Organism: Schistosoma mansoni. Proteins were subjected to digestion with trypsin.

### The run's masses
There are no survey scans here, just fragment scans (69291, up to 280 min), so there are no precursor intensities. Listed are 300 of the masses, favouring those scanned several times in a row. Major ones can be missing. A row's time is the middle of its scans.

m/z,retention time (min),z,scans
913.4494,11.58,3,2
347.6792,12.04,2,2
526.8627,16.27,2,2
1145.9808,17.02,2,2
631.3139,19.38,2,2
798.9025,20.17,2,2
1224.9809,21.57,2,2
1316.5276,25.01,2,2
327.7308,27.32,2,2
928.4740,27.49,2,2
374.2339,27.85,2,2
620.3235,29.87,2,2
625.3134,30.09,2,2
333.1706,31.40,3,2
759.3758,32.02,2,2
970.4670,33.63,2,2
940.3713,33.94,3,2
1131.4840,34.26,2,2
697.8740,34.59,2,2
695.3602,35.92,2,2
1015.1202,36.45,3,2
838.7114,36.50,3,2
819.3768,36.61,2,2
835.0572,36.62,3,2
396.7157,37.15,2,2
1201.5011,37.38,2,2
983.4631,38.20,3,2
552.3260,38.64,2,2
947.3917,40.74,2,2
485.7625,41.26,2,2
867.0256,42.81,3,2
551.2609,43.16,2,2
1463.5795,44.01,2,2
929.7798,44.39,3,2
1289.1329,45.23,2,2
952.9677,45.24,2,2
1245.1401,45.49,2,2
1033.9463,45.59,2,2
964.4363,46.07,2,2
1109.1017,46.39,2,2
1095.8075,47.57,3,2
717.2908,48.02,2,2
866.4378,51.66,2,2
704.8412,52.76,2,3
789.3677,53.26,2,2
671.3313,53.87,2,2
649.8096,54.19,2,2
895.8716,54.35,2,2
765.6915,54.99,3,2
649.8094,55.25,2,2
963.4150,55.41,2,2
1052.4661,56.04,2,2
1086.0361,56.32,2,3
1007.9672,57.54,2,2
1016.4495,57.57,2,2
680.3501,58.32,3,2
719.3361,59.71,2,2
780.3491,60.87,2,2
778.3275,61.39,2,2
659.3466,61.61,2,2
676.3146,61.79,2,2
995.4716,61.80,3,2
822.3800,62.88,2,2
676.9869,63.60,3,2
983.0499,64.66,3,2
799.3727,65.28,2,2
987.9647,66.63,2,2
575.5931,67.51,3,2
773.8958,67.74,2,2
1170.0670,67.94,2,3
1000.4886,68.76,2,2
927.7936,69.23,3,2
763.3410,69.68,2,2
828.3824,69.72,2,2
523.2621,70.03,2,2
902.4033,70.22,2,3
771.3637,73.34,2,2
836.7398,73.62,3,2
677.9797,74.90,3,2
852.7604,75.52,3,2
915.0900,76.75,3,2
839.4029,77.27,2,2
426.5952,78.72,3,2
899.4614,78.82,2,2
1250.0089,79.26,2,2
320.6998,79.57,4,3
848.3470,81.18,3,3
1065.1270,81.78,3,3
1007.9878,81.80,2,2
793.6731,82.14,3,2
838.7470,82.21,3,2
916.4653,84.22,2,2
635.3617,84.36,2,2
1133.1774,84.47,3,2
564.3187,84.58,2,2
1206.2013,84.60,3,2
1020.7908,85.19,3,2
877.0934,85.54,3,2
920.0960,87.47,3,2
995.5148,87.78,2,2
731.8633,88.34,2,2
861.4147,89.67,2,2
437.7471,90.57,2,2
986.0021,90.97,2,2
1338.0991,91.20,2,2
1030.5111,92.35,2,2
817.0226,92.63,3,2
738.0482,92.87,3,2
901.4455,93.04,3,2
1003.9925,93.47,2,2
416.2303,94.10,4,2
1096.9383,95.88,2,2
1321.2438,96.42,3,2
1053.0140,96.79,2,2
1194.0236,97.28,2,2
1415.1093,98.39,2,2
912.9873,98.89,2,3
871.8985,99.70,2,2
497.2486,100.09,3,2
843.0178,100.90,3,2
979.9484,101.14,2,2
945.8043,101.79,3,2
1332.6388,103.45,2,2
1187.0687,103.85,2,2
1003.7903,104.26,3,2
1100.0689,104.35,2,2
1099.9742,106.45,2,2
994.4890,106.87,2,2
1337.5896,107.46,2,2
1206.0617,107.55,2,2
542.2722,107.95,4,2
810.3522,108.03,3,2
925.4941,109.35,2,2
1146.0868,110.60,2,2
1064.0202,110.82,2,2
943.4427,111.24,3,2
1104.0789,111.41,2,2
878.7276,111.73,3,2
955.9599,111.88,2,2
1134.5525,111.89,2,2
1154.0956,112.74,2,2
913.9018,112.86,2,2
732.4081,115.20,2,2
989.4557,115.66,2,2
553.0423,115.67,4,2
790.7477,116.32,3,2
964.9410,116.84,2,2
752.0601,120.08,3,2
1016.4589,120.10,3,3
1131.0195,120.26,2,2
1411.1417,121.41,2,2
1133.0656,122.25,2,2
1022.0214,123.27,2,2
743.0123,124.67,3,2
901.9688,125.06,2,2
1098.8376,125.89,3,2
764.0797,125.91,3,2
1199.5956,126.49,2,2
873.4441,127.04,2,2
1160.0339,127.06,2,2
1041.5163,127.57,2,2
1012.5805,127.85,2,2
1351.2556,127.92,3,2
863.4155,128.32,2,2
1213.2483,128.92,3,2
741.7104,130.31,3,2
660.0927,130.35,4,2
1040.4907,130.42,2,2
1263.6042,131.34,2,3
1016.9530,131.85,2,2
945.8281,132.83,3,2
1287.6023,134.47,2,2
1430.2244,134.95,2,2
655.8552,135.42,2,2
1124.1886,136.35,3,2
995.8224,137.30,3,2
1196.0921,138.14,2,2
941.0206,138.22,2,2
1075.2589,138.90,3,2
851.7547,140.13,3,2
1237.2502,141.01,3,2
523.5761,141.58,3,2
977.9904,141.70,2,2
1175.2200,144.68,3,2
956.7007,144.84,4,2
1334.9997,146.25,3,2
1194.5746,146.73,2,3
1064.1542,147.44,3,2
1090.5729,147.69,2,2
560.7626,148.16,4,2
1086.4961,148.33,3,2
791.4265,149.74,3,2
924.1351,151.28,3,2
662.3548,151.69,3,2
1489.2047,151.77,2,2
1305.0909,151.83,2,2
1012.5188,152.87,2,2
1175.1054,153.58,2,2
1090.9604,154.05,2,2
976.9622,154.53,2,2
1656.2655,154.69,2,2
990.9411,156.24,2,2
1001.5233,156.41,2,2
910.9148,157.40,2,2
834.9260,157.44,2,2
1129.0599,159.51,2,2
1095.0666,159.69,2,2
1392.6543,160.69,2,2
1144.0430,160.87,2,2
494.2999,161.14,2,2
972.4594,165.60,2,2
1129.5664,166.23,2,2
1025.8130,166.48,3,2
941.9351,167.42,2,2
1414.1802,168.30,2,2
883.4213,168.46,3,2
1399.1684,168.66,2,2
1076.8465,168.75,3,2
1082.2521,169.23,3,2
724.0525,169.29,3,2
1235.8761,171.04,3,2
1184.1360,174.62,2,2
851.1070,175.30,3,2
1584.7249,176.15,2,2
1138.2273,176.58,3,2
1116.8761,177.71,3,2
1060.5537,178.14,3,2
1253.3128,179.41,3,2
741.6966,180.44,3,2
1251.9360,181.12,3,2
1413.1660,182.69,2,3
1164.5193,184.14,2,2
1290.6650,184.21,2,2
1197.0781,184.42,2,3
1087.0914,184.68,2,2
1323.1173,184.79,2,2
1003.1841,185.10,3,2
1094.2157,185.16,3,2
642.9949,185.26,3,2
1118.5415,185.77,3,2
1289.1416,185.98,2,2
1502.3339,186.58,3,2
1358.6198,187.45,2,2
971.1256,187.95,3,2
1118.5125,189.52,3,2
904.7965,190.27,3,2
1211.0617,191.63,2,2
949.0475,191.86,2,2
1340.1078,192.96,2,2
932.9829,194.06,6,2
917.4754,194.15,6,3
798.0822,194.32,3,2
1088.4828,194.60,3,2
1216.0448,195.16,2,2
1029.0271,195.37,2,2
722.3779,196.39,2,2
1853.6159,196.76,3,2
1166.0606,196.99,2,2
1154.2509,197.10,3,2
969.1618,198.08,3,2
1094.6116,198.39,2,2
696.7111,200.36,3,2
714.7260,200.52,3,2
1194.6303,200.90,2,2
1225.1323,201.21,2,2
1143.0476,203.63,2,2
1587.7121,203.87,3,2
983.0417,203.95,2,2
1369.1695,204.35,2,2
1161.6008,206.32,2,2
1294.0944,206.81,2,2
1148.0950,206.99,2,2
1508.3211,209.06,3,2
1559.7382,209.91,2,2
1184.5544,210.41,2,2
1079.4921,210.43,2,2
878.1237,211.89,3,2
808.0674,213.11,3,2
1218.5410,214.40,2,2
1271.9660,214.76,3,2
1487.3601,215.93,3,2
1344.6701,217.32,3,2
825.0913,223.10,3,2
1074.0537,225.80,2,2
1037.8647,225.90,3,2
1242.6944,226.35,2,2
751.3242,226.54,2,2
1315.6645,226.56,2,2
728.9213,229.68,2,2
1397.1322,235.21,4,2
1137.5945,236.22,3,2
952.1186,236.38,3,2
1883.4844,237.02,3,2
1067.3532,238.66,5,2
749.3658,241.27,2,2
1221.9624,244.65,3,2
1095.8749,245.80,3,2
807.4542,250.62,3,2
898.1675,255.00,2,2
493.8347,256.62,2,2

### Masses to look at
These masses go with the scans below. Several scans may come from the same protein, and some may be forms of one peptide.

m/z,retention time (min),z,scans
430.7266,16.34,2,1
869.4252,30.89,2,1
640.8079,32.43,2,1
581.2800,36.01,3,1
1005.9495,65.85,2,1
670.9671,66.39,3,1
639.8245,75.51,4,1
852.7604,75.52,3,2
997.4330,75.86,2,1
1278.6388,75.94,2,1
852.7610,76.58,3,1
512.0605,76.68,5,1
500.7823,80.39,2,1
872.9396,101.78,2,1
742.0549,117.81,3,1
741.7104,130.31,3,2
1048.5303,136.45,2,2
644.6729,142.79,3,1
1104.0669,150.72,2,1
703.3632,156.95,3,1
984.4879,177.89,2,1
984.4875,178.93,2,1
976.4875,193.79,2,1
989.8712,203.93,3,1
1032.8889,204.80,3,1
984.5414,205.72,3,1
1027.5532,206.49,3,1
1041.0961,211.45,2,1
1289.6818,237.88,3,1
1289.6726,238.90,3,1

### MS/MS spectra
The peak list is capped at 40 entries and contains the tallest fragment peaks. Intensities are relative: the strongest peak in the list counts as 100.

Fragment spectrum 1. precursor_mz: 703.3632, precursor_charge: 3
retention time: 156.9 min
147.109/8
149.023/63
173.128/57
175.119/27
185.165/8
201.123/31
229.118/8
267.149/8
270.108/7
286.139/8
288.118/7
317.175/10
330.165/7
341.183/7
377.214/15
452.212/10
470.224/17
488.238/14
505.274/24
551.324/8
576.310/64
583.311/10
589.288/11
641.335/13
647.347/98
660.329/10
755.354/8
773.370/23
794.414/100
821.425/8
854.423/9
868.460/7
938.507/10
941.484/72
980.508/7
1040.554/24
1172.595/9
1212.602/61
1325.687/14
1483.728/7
Peak identities: 175.119: y1, 589.288: y4, 660.329: y5, 641.335: b6, 938.507: b9, 1172.595: b11, 821.425: b8-H2O
Best candidate: RDLNAAPTVYAYLAWPMR, probability 90%
Source protein: Peptidase_M16 domain-containing protein (A0A5K4FD16)

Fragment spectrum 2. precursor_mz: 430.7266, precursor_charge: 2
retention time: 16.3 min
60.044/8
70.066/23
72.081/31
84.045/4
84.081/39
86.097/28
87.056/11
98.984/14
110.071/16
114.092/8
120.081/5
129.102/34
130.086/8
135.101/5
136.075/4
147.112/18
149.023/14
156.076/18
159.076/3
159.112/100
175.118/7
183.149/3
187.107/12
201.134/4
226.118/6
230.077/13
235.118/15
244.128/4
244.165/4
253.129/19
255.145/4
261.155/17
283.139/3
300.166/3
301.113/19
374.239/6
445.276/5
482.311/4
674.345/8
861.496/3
Peak identities: 147.112: y1, 261.155: y2, 374.239: y3, 445.276: y4, 674.345: y6, 187.107: b2, 129.102: y1-H2O, 130.086: y1-NH3, 244.128: y2-NH3, 283.139: b3-H2O, 60.044: a1, 159.112: a2, 230.077: int(ND), 301.113: int(NDA), 72.081: immonium V, 84.081: immonium K-NH3, 86.097: immonium L/I, 87.056: immonium N
Best candidate: SVNDALNK, probability 99%
Source protein: Peptidase_M16 domain-containing protein (A0A5K4FD16)

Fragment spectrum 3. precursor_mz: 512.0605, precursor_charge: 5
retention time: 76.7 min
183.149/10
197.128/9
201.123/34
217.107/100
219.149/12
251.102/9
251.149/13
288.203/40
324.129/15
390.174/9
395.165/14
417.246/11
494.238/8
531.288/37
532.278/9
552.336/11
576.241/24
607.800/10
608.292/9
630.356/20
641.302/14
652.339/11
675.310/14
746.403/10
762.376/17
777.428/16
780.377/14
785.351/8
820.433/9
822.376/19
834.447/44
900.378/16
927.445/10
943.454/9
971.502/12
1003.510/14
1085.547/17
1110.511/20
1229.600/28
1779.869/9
Peak identities: 288.203: y2, 417.246: y3, 531.288: y5, 630.356: y6, 777.428: y7, 834.447: y8, 971.502: y9, 1229.600: y13, 652.339: b6, 820.433: b8, 1085.547: b10, 607.800: b11²⁺, 395.165: int(HQE)
Best candidate: SSIHLNPAHQEIGSGGHGFVGGEIR, probability 99%
Source protein: Peptidase_M16 domain-containing protein (A0A5K4FD16)
Apparently also in the isolation window: VVLLPIDGSEHAER/3 at m/z 512.28, with 641.302: y5, 785.351: y7, 900.378: y8, 1110.511: y10

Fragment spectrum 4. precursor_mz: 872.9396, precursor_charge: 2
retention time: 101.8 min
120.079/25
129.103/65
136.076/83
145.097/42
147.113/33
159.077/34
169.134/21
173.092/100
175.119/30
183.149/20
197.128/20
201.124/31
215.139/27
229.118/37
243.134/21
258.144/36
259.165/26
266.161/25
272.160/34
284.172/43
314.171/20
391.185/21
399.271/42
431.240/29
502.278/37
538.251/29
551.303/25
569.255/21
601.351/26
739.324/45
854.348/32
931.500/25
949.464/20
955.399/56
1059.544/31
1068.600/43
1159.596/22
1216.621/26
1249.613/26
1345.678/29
Peak identities: 147.113: y1, 284.172: y2, 431.240: y3, 502.278: y4, 601.351: y5, 1059.544: y9, 173.092: b2, 272.160: b3, 129.103: y1-H2O, 266.161: y2-H2O, 145.097: a2, 120.079: immonium F
Best candidate: TAVEGDIETEVVAFHK, probability 99%
Source protein: Peptidase_M16 domain-containing protein (A0A5K4FD16)
Apparently also in the isolation window: TGSGSSDGSDKDDVIELTDSNFDEK/3 at m/z 873.38, with 159.077: b2, 391.185: y3, 538.251: y4, 739.324: y6, 854.348: y7, 955.399: y8

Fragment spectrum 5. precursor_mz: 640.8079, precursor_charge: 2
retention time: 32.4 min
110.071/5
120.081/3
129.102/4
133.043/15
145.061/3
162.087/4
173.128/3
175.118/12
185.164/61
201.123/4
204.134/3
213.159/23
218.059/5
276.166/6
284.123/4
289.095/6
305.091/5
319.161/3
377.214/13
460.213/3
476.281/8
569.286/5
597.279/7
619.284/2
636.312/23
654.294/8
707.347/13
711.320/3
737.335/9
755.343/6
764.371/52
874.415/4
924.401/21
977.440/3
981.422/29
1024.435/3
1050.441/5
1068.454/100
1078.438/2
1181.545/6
Peak identities: 175.118: y1, 276.166: y2, 377.214: y3, 476.281: y4, 636.312: y5, 707.347: y6, 764.371: y7, 924.401: y8, 981.422: y9, 1068.454: y10, 1181.545: y11, 213.159: b2, 619.284: y5-NH3, 1050.441: y10-H2O, 185.164: a2, 145.061: int(SG), 173.128: int(LS-CO), 201.123: int(LS), 218.059: int(GC[Carbamidomethyl]), 289.095: int(C[Carbamidomethyl]GA), 305.091: int(SGC[Carbamidomethyl]), 133.043: immonium C(cam)
Best candidate: VLSGC[Carbamidomethyl]GAC[Carbamidomethyl]VTTR, probability 99%
Source protein: Putative sm29; Sm29 (A0A3Q0KHJ2)

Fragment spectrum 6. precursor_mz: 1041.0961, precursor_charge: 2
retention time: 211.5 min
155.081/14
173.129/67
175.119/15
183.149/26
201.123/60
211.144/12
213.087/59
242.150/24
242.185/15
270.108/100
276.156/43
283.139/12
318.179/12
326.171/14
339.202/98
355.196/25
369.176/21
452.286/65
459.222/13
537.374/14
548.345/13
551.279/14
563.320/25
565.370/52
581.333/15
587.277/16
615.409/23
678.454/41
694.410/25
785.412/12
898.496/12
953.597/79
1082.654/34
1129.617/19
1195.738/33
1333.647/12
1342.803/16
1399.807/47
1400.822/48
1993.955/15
Peak identities: 276.156: y2, 615.409: y5, 953.597: y8, 1082.654: y9, 1195.738: y10, 1342.803: y11, 1399.807: y12, 201.123: b2, 339.202: b4-H2O, 551.279: b6-H2O, 173.129: a2, 155.081: int(GP), 183.149: int(PL-CO), 211.144: int(PL), 213.087: int(PD), 242.150: int(LQ), 242.185: int(LK), 270.108: int(GPD), 318.179: int(LGF), 326.171: int(PDL), 369.176: int(VGPD), 452.286: int(PLQL), 565.370: int(PLQLL), 678.454: int(PLQLLL), 1400.822: y12 iso1
Best candidate: SLVGPDLGFIEPLQLLLKE, probability 90%
Source protein: Peptidase_M16 domain-containing protein (A0A5K4FD16)

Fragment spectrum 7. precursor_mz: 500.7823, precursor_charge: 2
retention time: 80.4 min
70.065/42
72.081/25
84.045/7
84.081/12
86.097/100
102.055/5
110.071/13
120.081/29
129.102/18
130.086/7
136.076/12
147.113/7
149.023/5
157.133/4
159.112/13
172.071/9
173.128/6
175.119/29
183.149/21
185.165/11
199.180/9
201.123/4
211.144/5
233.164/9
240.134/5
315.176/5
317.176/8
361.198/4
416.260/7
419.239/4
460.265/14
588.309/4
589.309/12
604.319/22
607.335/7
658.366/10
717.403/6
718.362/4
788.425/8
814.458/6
Peak identities: 175.119: y1, 419.239: y3, 604.319: y5, 717.403: y6, 814.458: y7, 159.112: a2, 183.149: int(PI-CO), 211.144: int(PI), 70.065: immonium P, 72.081: immonium V, 86.097: immonium L/I, 120.081: immonium F
Best candidate: SVPIANPFR, probability 99%
Source protein: Putative sm29; Sm29 (A0A3Q0KHJ2)

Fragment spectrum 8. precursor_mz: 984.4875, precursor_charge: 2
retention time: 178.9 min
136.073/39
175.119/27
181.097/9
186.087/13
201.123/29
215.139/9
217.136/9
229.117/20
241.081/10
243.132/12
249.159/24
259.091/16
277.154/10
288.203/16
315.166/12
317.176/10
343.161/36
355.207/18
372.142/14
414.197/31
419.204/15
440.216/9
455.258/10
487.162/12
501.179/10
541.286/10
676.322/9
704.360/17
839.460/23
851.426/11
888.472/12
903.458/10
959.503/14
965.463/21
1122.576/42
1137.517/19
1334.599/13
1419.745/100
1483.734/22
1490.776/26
Peak identities: 175.119: y1, 419.204: y3, 676.322: y5, 1483.734: y12, 229.117: b2, 343.161: b3, 414.197: b4, 355.207: y3-CH4SO, 541.286: y4-CH4SO, 888.472: y7-CH4SO, 959.503: y8-CH4SO, 1122.576: y9-CH4SO, 1419.745: y12-CH4SO, 1490.776: y13-CH4SO, 201.123: a2, 315.166: a3, 136.073: immonium Y
Best candidate: DLNAAPTVYAYLAWPM[Oxidation]R, probability 85%; else something else, probability 15%
Source protein: Peptidase_M16 domain-containing protein (A0A5K4FD16)

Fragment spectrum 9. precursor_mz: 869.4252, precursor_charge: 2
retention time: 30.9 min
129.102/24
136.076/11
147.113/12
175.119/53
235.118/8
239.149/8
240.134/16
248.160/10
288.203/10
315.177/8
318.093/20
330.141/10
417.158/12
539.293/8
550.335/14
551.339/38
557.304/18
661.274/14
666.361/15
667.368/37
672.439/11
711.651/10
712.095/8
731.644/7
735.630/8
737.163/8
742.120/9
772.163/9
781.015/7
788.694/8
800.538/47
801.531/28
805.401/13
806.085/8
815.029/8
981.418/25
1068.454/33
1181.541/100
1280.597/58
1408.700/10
Relative to scan 5, the neutral mass is about 457.23 Da heavier. The peaks in common include scan 5's y1, y9, y10 and y11.
Peak identities: 175.119: y1, 981.418: y9, 1068.454: y10, 1181.541: y11, 1280.597: y12, 1408.700: y13, 330.141: b3, 557.304: b5, 539.293: b5-H2O
Best candidate: SNQKVLSGC[Carbamidomethyl]GAC[Carbamidomethyl]VTTR, probability 90%
Source protein: Putative sm29; Sm29 (A0A3Q0KHJ2)

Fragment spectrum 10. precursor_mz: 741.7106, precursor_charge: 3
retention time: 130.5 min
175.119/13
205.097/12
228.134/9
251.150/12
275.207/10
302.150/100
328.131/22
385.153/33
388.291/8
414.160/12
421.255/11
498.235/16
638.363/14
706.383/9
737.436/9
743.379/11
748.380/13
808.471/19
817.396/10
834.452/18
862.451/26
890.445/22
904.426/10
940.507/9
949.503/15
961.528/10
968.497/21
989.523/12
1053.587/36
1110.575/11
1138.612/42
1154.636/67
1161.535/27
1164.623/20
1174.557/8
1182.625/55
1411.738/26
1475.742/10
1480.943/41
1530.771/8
Peak identities: 275.207: y2, 388.291: y3, 949.503: y8, 1475.742: y13, 328.131: b3, 385.153: b4, 498.235: b5, 748.380: b7, 1161.535: b11, 1411.738: y13-CH4SO
Best candidate: C[Pyro-carbamidomethyl]ALGIIHPNSDIDGM[Oxidation]EILKK, probability 35%; else something else, probability 65%
Source protein: Peptidase_M16 domain-containing protein (A0A5K4FD16), if the peptide is right

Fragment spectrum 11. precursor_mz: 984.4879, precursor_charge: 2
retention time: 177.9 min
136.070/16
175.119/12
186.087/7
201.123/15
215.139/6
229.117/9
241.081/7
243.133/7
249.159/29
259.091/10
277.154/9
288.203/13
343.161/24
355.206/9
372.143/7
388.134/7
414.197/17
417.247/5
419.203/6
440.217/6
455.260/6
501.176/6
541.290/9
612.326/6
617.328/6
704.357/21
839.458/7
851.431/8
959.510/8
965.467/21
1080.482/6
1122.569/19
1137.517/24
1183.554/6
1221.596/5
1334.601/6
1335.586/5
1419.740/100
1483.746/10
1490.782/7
The same precursor as scan 8. Shared peaks include scan 8's b2, b3, b4, y1, y3 and y12.
Peak identities: 175.119: y1, 419.203: y3, 1483.746: y12, 229.117: b2, 343.161: b3, 414.197: b4, 355.206: y3-CH4SO, 541.290: y4-CH4SO, 612.326: y5-CH4SO, 959.510: y8-CH4SO, 1122.569: y9-CH4SO, 1419.740: y12-CH4SO, 1490.782: y13-CH4SO, 201.123: a2
Best candidate: DLNAAPTVYAYLAWPM[Oxidation]R, probability 90%
Source protein: Peptidase_M16 domain-containing protein (A0A5K4FD16)

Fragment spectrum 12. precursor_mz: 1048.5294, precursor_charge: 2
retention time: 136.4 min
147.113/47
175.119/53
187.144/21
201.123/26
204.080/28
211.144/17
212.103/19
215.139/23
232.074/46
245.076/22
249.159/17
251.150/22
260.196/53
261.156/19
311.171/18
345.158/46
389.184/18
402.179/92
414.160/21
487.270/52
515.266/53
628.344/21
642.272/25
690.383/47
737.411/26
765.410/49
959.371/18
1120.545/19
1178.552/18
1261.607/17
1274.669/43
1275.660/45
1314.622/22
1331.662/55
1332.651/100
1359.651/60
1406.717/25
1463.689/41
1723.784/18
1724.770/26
Peak identities: 147.113: y1, 260.196: y2, 690.383: y6, 1120.545: y10, 1331.662: y12, 232.074: b2, 345.158: b3, 402.179: b4, 515.266: b5, 628.344: b6, 765.410: b7, 1178.552: b11, 1463.689: b14, 1723.784: b16, 1314.622: y12-NH3, 204.080: a2, 487.270: a5, 737.411: a7, 212.103: int(PN), 251.150: int(IH), 414.160: int(PNSD), 642.272: int(PNSDID)
Best candidate: C[Carbamidomethyl]ALGIIHPNSDIDGMEILK, probability 99%
Source protein: Peptidase_M16 domain-containing protein (A0A5K4FD16)

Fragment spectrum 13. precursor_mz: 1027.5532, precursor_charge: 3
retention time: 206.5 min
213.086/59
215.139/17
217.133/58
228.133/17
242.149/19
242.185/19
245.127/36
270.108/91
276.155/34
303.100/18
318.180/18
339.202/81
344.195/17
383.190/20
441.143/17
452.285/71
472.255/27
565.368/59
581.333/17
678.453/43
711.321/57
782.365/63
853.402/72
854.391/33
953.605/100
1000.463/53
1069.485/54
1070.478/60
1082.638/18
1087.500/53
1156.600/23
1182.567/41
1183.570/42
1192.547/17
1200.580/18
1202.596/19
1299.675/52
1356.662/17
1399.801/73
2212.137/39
Compared with scan 6, the neutral mass is about 999.46 Da heavier. The peaks in common include that scan's y2, y8, y9 and y12. Shifted by that mass: that scan's b2 to 1200.580 (b11 here).
Peak identities: 276.155: y2, 953.605: y8, 1082.638: y9, 1399.801: y12, 711.321: b6, 782.365: b7, 853.402: b8, 1000.463: b9, 1087.500: b10, 1200.580: b11, 1299.675: b12, 1356.662: b13, 1069.485: b10-H2O, 1070.478: b10-NH3, 1182.567: b11-H2O, 1183.570: b11-NH3, 213.086: int(PD), 242.149: int(LQ), 242.185: int(LK), 270.108: int(GPD), 318.180: int(LGF), 339.202: int(PLQ), 383.190: int(GPDL), 452.285: int(PLQL), 565.368: int(PLQLL), 678.453: int(PLQLLL)
Best candidate: TVMNHQAAFSLVGPDLGFIEPLQLLLKE, probability 90%
Source protein: Peptidase_M16 domain-containing protein (A0A5K4FD16)

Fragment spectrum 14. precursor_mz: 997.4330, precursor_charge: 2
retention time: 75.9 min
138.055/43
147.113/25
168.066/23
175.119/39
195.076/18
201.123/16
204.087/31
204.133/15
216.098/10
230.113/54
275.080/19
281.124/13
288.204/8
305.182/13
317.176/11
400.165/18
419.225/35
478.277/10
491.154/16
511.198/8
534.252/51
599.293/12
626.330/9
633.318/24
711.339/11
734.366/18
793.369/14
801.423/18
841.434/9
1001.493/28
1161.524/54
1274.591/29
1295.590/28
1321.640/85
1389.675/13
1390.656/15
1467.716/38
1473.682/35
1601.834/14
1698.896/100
Peak identities: 147.113: y1, 204.133: y2, 305.182: y3, 419.225: y4, 534.252: y5, 633.318: y6, 734.366: y7, 1001.493: y10, 1161.524: y11, 1274.591: y12, 230.113: b2, 491.154: int(C[Carbamidomethyl]NTD)
Best candidate: TQC[Carbamidomethyl]NTDLC[Carbamidomethyl]N[Ammonia-loss]GLTVDNTGK, probability 70%; else something else, probability 30%
Source protein: Putative sm29; Sm29 (A0A3Q0KHJ2), if the peptide is right

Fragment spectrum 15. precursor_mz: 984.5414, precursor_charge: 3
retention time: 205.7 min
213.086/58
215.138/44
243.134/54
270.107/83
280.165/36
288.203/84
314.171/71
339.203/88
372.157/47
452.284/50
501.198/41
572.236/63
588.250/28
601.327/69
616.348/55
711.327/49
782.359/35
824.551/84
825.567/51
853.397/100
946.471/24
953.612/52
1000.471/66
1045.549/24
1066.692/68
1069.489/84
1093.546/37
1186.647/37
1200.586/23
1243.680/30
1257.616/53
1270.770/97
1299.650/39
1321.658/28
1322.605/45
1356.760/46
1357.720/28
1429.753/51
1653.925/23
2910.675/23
Relative to scan 13, the neutral mass is about 129.04 Da lighter. Shared peaks include that scan's b6, b7, b8, b9, b11 and b12. Shifted by that mass: that scan's y8 to 824.551 (y7 here), y9 to 953.612 (y8 here), y12 to 1270.770 (y11 here).
Peak identities: 824.551: y7, 953.612: y8, 1066.692: y9, 1270.770: y11, 711.327: b6, 782.359: b7, 853.397: b8, 1000.471: b9, 1200.586: b11, 1299.650: b12, 1069.489: b10-H2O, 270.107: int(GPD), 339.203: int(PLQ), 452.284: int(PLQL)
Best candidate: TVMNHQAAFSLVGPDLGFIEPLQLLLK, probability 90%
Source protein: Peptidase_M16 domain-containing protein (A0A5K4FD16)

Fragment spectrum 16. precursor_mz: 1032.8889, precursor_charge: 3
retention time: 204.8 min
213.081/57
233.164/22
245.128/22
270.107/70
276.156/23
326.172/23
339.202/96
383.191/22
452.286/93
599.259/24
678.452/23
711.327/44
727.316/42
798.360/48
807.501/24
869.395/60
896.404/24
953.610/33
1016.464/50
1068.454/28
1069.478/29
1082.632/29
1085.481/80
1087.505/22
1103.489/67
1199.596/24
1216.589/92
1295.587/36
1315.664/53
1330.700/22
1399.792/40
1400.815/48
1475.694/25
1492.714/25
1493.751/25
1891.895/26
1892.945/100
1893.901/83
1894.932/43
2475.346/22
Compared with scan 13, this peptide measures about 16.01 Da heavier. The peaks in common include that scan's y2, y8, y9 and y12. Shifted by that mass: scan 13's b6 to 727.316, b7 to 798.360, b8 to 869.395, b9 to 1016.464, b10 to 1103.489.
Peak identities: 276.156: y2, 953.610: y8, 1082.632: y9, 1399.792: y12, 599.259: b5, 727.316: b6, 798.360: b7, 869.395: b8, 1016.464: b9, 1103.489: b10, 1216.589: b11, 1315.664: b12, 1085.481: b10-H2O, 270.107: int(GPD), 326.172: int(PDL), 339.202: int(PLQ), 383.191: int(GPDL), 452.286: int(PLQL), 678.452: int(PLQLLL)
Best candidate: TVM[Oxidation]NHQAAFSLVGPDLGFIEPLQLLLKE, probability 90%
Source protein: Peptidase_M16 domain-containing protein (A0A5K4FD16)

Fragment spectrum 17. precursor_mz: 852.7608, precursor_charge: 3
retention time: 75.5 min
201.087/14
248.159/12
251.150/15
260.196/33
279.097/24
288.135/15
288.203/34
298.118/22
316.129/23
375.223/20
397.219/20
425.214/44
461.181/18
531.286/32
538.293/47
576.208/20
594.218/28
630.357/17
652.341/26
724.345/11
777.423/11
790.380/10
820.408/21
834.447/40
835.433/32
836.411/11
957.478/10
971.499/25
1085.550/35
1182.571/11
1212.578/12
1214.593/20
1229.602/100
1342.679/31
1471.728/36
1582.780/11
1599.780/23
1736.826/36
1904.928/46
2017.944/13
The same neutral mass as scan 3, in a different charge state. The peaks in common include that scan's b10, y2, y5, y6, y7, y8, y9 and y13.
Peak identities: 288.203: y2, 531.286: y5, 630.357: y6, 777.423: y7, 834.447: y8, 971.499: y9, 1229.602: y13, 1342.679: y14, 1599.780: y16, 1736.826: y17, 1904.928: y19, 425.214: b4, 538.293: b5, 652.341: b6, 957.478: b9, 1085.550: b10, 1214.593: b11, 1471.728: b14, 1212.578: y13-NH3, 1582.780: y16-NH3, 1182.571: b24-H2O²⁺, 397.219: a4, 251.150: int(IH)
Best candidate: SSIHLNPAHQEIGSGGHGFVGGEIR, probability 99%
Source protein: Peptidase_M16 domain-containing protein (A0A5K4FD16)

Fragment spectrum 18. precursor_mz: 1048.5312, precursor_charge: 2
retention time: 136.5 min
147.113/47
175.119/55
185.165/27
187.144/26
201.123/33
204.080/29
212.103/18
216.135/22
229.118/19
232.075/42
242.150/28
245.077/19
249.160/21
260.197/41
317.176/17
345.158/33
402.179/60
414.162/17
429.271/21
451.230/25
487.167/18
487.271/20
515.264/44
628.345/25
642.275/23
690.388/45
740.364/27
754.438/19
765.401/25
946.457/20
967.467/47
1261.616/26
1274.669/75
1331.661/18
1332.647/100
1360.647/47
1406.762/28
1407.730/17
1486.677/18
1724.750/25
The same precursor as scan 12 and at about the same time. Shared peaks include that scan's b4, b5, b6, b7, y1, y2, y6 and y12.
Peak identities: 147.113: y1, 260.197: y2, 690.388: y6, 1331.661: y12, 232.075: b2, 345.158: b3, 402.179: b4, 515.264: b5, 628.345: b6, 765.401: b7, 204.080: a2, 487.271: a5, 242.150: int(ALG), 414.162: int(PNSD), 642.275: int(PNSDID)
Best candidate: C[Carbamidomethyl]ALGIIHPNSDIDGMEILK, probability 99%
Source protein: Peptidase_M16 domain-containing protein (A0A5K4FD16)

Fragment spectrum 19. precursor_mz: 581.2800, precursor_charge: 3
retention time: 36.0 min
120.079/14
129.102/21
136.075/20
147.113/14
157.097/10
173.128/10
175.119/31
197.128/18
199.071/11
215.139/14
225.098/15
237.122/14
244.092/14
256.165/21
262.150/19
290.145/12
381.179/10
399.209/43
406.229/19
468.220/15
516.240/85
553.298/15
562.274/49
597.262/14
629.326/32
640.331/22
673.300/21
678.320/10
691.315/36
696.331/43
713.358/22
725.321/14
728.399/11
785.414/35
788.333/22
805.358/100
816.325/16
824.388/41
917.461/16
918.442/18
Peak identities: 175.119: y1, 262.150: y2, 399.209: y3, 562.274: y4, 691.315: y5, 805.358: y6, 918.442: y7, 157.097: b2, 468.220: b5, 696.331: b7, 824.388: b8, 673.300: y5-H2O, 788.333: y6-NH3, 678.320: b7-H2O, 129.102: a2, 225.098: int(SH), 244.092: int(DQ), 136.075: immonium Y
Best candidate: VGSHSIDQINEYHSR, probability 99%
Source protein: Peptidase_M16 domain-containing protein (A0A5K4FD16)

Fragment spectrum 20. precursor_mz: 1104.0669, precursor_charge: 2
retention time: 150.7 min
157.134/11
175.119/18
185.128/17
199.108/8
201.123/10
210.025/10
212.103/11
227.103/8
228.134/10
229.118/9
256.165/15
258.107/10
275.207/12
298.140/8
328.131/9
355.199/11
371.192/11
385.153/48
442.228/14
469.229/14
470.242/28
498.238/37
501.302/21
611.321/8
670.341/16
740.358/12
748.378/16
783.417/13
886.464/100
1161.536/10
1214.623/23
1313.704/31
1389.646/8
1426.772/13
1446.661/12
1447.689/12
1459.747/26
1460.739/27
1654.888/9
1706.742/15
Peak identities: 275.207: y2, 1459.747: y13, 328.131: b3, 385.153: b4, 498.238: b5, 611.321: b6, 748.378: b7, 1161.536: b11, 1389.646: b13, 1446.661: b14, 1706.742: b16, 470.242: a5, 1460.739: y13 iso1
Best candidate: C[Pyro-carbamidomethyl]ALGIIHPNSDIDGMEILKK, probability 70%; else something else, probability 30%
Source protein: Peptidase_M16 domain-containing protein (A0A5K4FD16), if the peptide is right

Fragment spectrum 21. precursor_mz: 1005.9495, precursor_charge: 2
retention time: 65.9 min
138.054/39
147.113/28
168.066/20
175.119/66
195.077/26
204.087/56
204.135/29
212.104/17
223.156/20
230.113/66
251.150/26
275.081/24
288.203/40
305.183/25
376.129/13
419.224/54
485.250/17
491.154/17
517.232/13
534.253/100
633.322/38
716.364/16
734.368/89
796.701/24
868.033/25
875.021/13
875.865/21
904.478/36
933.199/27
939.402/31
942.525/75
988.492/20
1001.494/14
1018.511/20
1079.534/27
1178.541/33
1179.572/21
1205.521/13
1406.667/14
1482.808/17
Peak identities: 147.113: y1, 204.135: y2, 305.183: y3, 419.224: y4, 534.253: y5, 633.322: y6, 734.368: y7, 904.478: y9, 1018.511: y10, 1178.541: y11, 1406.667: y13, 230.113: b2, 517.232: y5-NH3, 716.364: y7-H2O, 1001.494: y10-NH3, 212.104: b2-H2O, 275.081: int(C[Carbamidomethyl]N), 376.129: int(C[Carbamidomethyl]NT), 491.154: int(C[Carbamidomethyl]NTD)
Best candidate: TQC[Carbamidomethyl]NTDLC[Carbamidomethyl]NGLTVDNTGK, probability 99%
Source protein: Putative sm29; Sm29 (A0A3Q0KHJ2)

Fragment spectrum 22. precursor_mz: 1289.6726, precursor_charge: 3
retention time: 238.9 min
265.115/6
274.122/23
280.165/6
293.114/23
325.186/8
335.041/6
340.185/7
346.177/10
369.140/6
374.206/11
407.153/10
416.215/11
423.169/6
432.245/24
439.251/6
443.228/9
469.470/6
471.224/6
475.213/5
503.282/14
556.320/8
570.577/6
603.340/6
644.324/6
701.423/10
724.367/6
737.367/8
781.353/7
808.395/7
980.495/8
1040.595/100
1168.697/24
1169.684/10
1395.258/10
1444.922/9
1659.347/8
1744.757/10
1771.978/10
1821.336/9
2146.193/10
Peak identities: 432.245: y4, 503.282: y5, 701.423: y7, 1040.595: y10, 1168.697: y11, 293.114: b2, 407.153: b3, 265.115: a2, 325.186: int(NPL), 340.185: int(PIE), 374.206: int(PLY), 416.215: int(ISTN), 439.251: int(PIEV)
Best candidate: YENPLYSLVDISTNLLSSSVDQFLKPIEVVAGLDK, probability 60%; else something else, probability 40%
Source protein: Peptidase_M16 domain-containing protein (A0A5K4FD16), if the peptide is right

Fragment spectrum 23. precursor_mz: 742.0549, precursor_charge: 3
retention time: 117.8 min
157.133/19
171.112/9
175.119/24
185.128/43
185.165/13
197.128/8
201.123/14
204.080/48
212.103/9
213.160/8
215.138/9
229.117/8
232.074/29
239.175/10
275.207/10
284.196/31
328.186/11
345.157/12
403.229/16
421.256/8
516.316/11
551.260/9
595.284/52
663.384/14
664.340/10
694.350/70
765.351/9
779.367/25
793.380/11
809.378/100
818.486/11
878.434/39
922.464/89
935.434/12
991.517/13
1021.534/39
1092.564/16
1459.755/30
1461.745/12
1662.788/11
Against scan 18, the neutral mass is about 128.10 Da heavier. Recurring here: that scan's b2 and b3. Moved by the same mass: scan 18's y1 to 275.207 (y2 here), y6 to 818.486 (y7 here), y12 to 1459.755 (y13 here).
Peak identities: 275.207: y2, 818.486: y7, 1459.755: y13, 232.074: b2, 345.157: b3, 204.080: a2
Best candidate: C[Carbamidomethyl]ALGIIHPNSDIDGMEILKK, probability 90%
Source protein: Peptidase_M16 domain-containing protein (A0A5K4FD16)

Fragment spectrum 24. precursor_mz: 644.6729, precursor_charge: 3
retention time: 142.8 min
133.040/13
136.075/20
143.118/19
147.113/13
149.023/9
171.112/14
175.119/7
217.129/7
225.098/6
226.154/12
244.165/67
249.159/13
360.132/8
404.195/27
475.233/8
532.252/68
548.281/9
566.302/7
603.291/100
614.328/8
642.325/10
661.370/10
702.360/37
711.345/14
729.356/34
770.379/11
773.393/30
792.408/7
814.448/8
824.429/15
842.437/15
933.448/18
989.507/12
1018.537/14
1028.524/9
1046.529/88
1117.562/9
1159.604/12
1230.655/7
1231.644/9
Peak identities: 147.113: y1, 244.165: y2, 404.195: y3, 475.233: y4, 532.252: y5, 603.291: y6, 702.360: y7, 773.393: y8, 642.325: b5, 729.356: b6, 842.437: b7, 989.507: b8, 1046.529: b9, 1159.604: b10, 1230.655: b11, 226.154: y2-H2O, 711.345: b6-H2O, 824.429: b7-H2O, 1028.524: b9-H2O, 249.159: a2, 614.328: a5, 814.448: a7, 1018.537: a9, 143.118: int(GI-CO), 171.112: int(GI), 225.098: int(HS), 360.132: int(AGAC[Carbamidomethyl]), 136.075: immonium Y
Best candidate: LYIDHSLFGIAVAGAC[Carbamidomethyl]PK, probability 99%
Source protein: Peptidase_M16 domain-containing protein (A0A5K4FD16)

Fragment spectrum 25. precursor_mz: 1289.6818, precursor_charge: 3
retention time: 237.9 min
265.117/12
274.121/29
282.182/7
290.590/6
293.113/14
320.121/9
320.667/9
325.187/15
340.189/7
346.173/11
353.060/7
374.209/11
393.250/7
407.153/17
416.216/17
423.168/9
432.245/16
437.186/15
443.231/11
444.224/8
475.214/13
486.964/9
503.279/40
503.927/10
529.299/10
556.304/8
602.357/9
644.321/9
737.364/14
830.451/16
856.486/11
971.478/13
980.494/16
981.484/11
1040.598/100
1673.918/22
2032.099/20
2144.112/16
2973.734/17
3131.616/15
Peak identities: 432.245: y4, 503.279: y5, 602.357: y6, 830.451: y8, 1040.598: y10, 2032.099: y19, 293.113: b2, 407.153: b3, 1673.918: y31-NH3²⁺, 265.117: a2, 325.187: int(NPL), 340.189: int(PIE), 374.209: int(PLY), 416.216: int(ISTN)
Best candidate: YENPLYSLVDISTNLLSSSVDQFLKPIEVVAGLDK, probability 60%; else something else, probability 40%
Source protein: Peptidase_M16 domain-containing protein (A0A5K4FD16), if the peptide is right

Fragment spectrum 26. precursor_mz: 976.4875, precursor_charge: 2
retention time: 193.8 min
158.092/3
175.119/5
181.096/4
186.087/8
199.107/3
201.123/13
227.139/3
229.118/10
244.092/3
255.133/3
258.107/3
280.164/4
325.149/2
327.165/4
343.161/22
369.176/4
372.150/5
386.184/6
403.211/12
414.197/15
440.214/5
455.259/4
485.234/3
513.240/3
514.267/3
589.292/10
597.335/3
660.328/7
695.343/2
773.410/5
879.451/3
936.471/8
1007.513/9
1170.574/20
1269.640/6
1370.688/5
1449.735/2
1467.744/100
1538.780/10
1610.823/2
Relative to scan 8, the neutral mass is about 16.00 Da lighter. Recurring here: scan 8's b2, b3, b4 and y1. Shifted by that mass: scan 8's y3 to 403.211, y5 to 660.328, y12 to 1467.744.
Peak identities: 175.119: y1, 403.211: y3, 589.292: y4, 660.328: y5, 773.410: y6, 936.471: y7, 1007.513: y8, 1170.574: y9, 1269.640: y10, 1370.688: y11, 1467.744: y12, 1538.780: y13, 229.118: b2, 343.161: b3, 414.197: b4, 485.234: b5, 158.092: y1-NH3, 386.184: y3-NH3, 1449.735: y12-H2O, 325.149: b3-H2O, 201.123: a2, 181.096: int(PT-H2O), 186.087: int(NA), 199.107: int(PT), 695.343: int(PTVYAY)
Best candidate: DLNAAPTVYAYLAWPMR, probability 99%
Source protein: Peptidase_M16 domain-containing protein (A0A5K4FD16)

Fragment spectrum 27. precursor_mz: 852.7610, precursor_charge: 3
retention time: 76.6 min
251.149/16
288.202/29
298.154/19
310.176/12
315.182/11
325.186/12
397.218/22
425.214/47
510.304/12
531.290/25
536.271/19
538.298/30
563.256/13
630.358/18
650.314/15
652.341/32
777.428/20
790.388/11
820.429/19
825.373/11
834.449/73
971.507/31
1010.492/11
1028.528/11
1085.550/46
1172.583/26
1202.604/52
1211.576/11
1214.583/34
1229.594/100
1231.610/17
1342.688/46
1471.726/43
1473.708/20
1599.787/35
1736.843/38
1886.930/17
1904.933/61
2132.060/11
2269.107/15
Same precursor as scan 17. Recurring here: scan 17's y7, y8, y9, y13, y14, y16, y17 and y19.
Peak identities: 288.202: y2, 531.290: y5, 630.358: y6, 777.428: y7, 834.449: y8, 971.507: y9, 1028.528: y10, 1172.583: y12, 1229.594: y13, 1342.688: y14, 1599.787: y16, 1736.843: y17, 1904.933: y19, 2132.060: y21, 425.214: b4, 538.298: b5, 652.341: b6, 820.429: b8, 1085.550: b10, 1214.583: b11, 1471.726: b14, 1886.930: y19-H2O, 397.218: a4, 510.304: a5, 251.149: int(IH), 325.186: int(LNP), 563.256: int(PAHQE)
Best candidate: SSIHLNPAHQEIGSGGHGFVGGEIR, probability 99%
Source protein: Peptidase_M16 domain-containing protein (A0A5K4FD16)

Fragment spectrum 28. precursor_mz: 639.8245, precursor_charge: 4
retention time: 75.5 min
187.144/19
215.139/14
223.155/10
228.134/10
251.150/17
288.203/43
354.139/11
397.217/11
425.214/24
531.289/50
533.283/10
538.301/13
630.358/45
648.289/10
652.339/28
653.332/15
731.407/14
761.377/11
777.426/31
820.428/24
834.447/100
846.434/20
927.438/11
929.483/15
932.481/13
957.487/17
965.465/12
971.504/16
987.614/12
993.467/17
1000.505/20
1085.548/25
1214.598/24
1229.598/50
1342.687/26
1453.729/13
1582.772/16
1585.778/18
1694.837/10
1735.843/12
The same neutral mass as scan 3, in a different charge state. The peaks in common include that scan's b10, y2, y5, y6, y7, y8, y9 and y13.
Peak identities: 288.203: y2, 531.289: y5, 630.358: y6, 777.426: y7, 834.447: y8, 971.504: y9, 1229.598: y13, 1342.687: y14, 425.214: b4, 538.301: b5, 652.339: b6, 820.428: b8, 957.487: b9, 1085.548: b10, 1214.598: b11, 1585.778: b16, 1582.772: y16-NH3, 1453.729: b14-H2O, 397.217: a4, 223.155: int(IH-CO), 228.134: int(LN), 251.150: int(IH)
Best candidate: SSIHLNPAHQEIGSGGHGFVGGEIR, probability 99%
Source protein: Peptidase_M16 domain-containing protein (A0A5K4FD16)

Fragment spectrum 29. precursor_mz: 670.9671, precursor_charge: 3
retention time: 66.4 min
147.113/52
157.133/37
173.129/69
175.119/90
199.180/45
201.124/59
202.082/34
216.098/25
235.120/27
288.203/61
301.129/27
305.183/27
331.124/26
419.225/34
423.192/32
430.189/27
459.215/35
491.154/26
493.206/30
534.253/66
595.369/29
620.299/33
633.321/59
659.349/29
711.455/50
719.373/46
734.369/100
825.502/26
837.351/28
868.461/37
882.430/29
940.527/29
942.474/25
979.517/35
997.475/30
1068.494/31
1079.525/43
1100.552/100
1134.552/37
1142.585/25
The same neutral mass as scan 21, in a different charge state. The peaks in common include scan 21's y1, y3, y4, y5, y6 and y7.
Peak identities: 147.113: y1, 305.183: y3, 419.225: y4, 534.253: y5, 633.321: y6, 734.369: y7, 331.124: int(NTD), 491.154: int(C[Carbamidomethyl]NTD)
Best candidate: TQC[Carbamidomethyl]NTDLC[Carbamidomethyl]NGLTVDNTGK, probability 90%
Source protein: Putative sm29; Sm29 (A0A3Q0KHJ2)

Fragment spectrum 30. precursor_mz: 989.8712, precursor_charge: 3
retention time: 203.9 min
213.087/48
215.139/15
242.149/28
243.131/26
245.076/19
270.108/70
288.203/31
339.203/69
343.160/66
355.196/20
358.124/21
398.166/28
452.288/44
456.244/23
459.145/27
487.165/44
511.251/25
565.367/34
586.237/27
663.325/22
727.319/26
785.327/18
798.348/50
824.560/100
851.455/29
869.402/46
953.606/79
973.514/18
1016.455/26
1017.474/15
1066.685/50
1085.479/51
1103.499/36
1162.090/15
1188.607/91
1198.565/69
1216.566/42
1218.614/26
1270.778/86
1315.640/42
Compared with scan 15, the neutral mass is about 15.99 Da heavier. Shared peaks include scan 15's y7, y8, y9 and y11. Moved by the same mass: scan 15's b6 to 727.319, b7 to 798.348, b8 to 869.402, b9 to 1016.455, b11 to 1216.566.
Peak identities: 824.560: y7, 953.606: y8, 1066.685: y9, 1270.778: y11, 727.319: b6, 798.348: b7, 869.402: b8, 1016.455: b9, 1103.499: b10, 1216.566: b11, 1315.640: b12, 663.325: b6-CH4SO, 1085.479: b10-H2O, 1198.565: b11-H2O, 213.087: int(PD), 242.149: int(LQ), 270.108: int(GPD), 339.203: int(PLQ), 452.288: int(PLQL), 565.367: int(PLQLL)
Best candidate: TVM[Oxidation]NHQAAFSLVGPDLGFIEPLQLLLK, probability 90%
Source protein: Peptidase_M16 domain-containing protein (A0A5K4FD16)

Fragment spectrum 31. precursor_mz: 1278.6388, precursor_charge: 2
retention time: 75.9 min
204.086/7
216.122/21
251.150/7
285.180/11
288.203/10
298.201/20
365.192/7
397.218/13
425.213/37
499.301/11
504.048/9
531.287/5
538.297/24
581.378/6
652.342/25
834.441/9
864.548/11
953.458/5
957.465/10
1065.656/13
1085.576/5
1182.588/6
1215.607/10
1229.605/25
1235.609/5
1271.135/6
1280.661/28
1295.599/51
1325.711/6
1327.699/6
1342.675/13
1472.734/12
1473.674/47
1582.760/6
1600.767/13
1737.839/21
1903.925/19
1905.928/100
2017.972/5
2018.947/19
The same neutral mass as scan 27, in a different charge state. The peaks in common include that scan's b4, b5, b6, y2, y5, y8, y13 and y14.
Peak identities: 288.203: y2, 531.287: y5, 834.441: y8, 1229.605: y13, 1342.675: y14, 2018.947: y20, 425.213: b4, 538.297: b5, 652.342: b6, 1327.699: b12, 1582.760: y16-NH3, 1182.588: b24-H2O²⁺, 397.218: a4, 365.192: int(HLN)
Best candidate: SSIHLNPAHQEIGSGGHGFVGGEIR, probability 90%
Source protein: Peptidase_M16 domain-containing protein (A0A5K4FD16)

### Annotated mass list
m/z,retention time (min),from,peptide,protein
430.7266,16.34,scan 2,SVNDALNK,Peptidase_M16 domain-containing protein (A0A5K4FD16)
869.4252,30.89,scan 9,SNQKVLSGC[Carbamidomethyl]GAC[Carbamidomethyl]VTTR,Putative sm29; Sm29 (A0A3Q0KHJ2)
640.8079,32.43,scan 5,VLSGC[Carbamidomethyl]GAC[Carbamidomethyl]VTTR,Putative sm29; Sm29 (A0A3Q0KHJ2)
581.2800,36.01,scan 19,VGSHSIDQINEYHSR,Peptidase_M16 domain-containing protein (A0A5K4FD16)
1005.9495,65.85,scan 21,TQC[Carbamidomethyl]NTDLC[Carbamidomethyl]NGLTVDNTGK,Putative sm29; Sm29 (A0A3Q0KHJ2)
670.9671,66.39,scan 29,TQC[Carbamidomethyl]NTDLC[Carbamidomethyl]NGLTVDNTGK,Putative sm29; Sm29 (A0A3Q0KHJ2)
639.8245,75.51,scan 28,SSIHLNPAHQEIGSGGHGFVGGEIR,Peptidase_M16 domain-containing protein (A0A5K4FD16)
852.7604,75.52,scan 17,SSIHLNPAHQEIGSGGHGFVGGEIR,Peptidase_M16 domain-containing protein (A0A5K4FD16)
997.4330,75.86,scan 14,TQC[Carbamidomethyl]NTDLC[Carbamidomethyl]N[Ammonia-loss]GLTVDNTGK (uncertain),"Putative sm29; Sm29 (A0A3Q0KHJ2), if the peptide is right"
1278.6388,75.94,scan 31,SSIHLNPAHQEIGSGGHGFVGGEIR,Peptidase_M16 domain-containing protein (A0A5K4FD16)
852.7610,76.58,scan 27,SSIHLNPAHQEIGSGGHGFVGGEIR,Peptidase_M16 domain-containing protein (A0A5K4FD16)
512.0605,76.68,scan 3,SSIHLNPAHQEIGSGGHGFVGGEIR,Peptidase_M16 domain-containing protein (A0A5K4FD16)
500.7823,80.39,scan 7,SVPIANPFR,Putative sm29; Sm29 (A0A3Q0KHJ2)
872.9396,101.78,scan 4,TAVEGDIETEVVAFHK,Peptidase_M16 domain-containing protein (A0A5K4FD16)
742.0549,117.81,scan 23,C[Carbamidomethyl]ALGIIHPNSDIDGMEILKK,Peptidase_M16 domain-containing protein (A0A5K4FD16)
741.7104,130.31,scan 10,C[Pyro-carbamidomethyl]ALGIIHPNSDIDGM[Oxidation]EILKK (only a guess),"Peptidase_M16 domain-containing protein (A0A5K4FD16), if the peptide is right"
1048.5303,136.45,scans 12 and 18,C[Carbamidomethyl]ALGIIHPNSDIDGMEILK,Peptidase_M16 domain-containing protein (A0A5K4FD16)
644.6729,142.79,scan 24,LYIDHSLFGIAVAGAC[Carbamidomethyl]PK,Peptidase_M16 domain-containing protein (A0A5K4FD16)
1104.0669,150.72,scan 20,C[Pyro-carbamidomethyl]ALGIIHPNSDIDGMEILKK (uncertain),"Peptidase_M16 domain-containing protein (A0A5K4FD16), if the peptide is right"
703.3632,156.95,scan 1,RDLNAAPTVYAYLAWPMR,Peptidase_M16 domain-containing protein (A0A5K4FD16)
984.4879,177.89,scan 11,DLNAAPTVYAYLAWPM[Oxidation]R,Peptidase_M16 domain-containing protein (A0A5K4FD16)
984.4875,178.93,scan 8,DLNAAPTVYAYLAWPM[Oxidation]R,Peptidase_M16 domain-containing protein (A0A5K4FD16)
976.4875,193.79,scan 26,DLNAAPTVYAYLAWPMR,Peptidase_M16 domain-containing protein (A0A5K4FD16)
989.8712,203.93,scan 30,TVM[Oxidation]NHQAAFSLVGPDLGFIEPLQLLLK,Peptidase_M16 domain-containing protein (A0A5K4FD16)
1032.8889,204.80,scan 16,TVM[Oxidation]NHQAAFSLVGPDLGFIEPLQLLLKE,Peptidase_M16 domain-containing protein (A0A5K4FD16)
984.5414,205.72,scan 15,TVMNHQAAFSLVGPDLGFIEPLQLLLK,Peptidase_M16 domain-containing protein (A0A5K4FD16)
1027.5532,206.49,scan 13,TVMNHQAAFSLVGPDLGFIEPLQLLLKE,Peptidase_M16 domain-containing protein (A0A5K4FD16)
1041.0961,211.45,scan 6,SLVGPDLGFIEPLQLLLKE,Peptidase_M16 domain-containing protein (A0A5K4FD16)
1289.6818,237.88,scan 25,YENPLYSLVDISTNLLSSSVDQFLKPIEVVAGLDK (uncertain),"Peptidase_M16 domain-containing protein (A0A5K4FD16), if the peptide is right"
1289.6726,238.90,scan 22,YENPLYSLVDISTNLLSSSVDQFLKPIEVVAGLDK (uncertain),"Peptidase_M16 domain-containing protein (A0A5K4FD16), if the peptide is right"

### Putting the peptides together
- Scans 1, 2, 3, 4, 6, 8, 11, 12, 13, 15, 16, 17, 18, 19, 23, 24, 26, 27, 28, 30 and 31: 12 peptides of Peptidase_M16 domain-containing protein (A0A5K4FD16). These scans cover residues 201-215, 222-241, 244-286, 320-353 and 430-465 of its 465 residues. Scans 10, 20, 22 and 25 may belong here too.
- Scans 5, 7, 9, 21 and 29: 4 peptides of Putative sm29; Sm29 (A0A3Q0KHJ2). These scans cover residues 81-98, 101-109 and 119-134 of its 191 residues. Scan 14 may belong here too.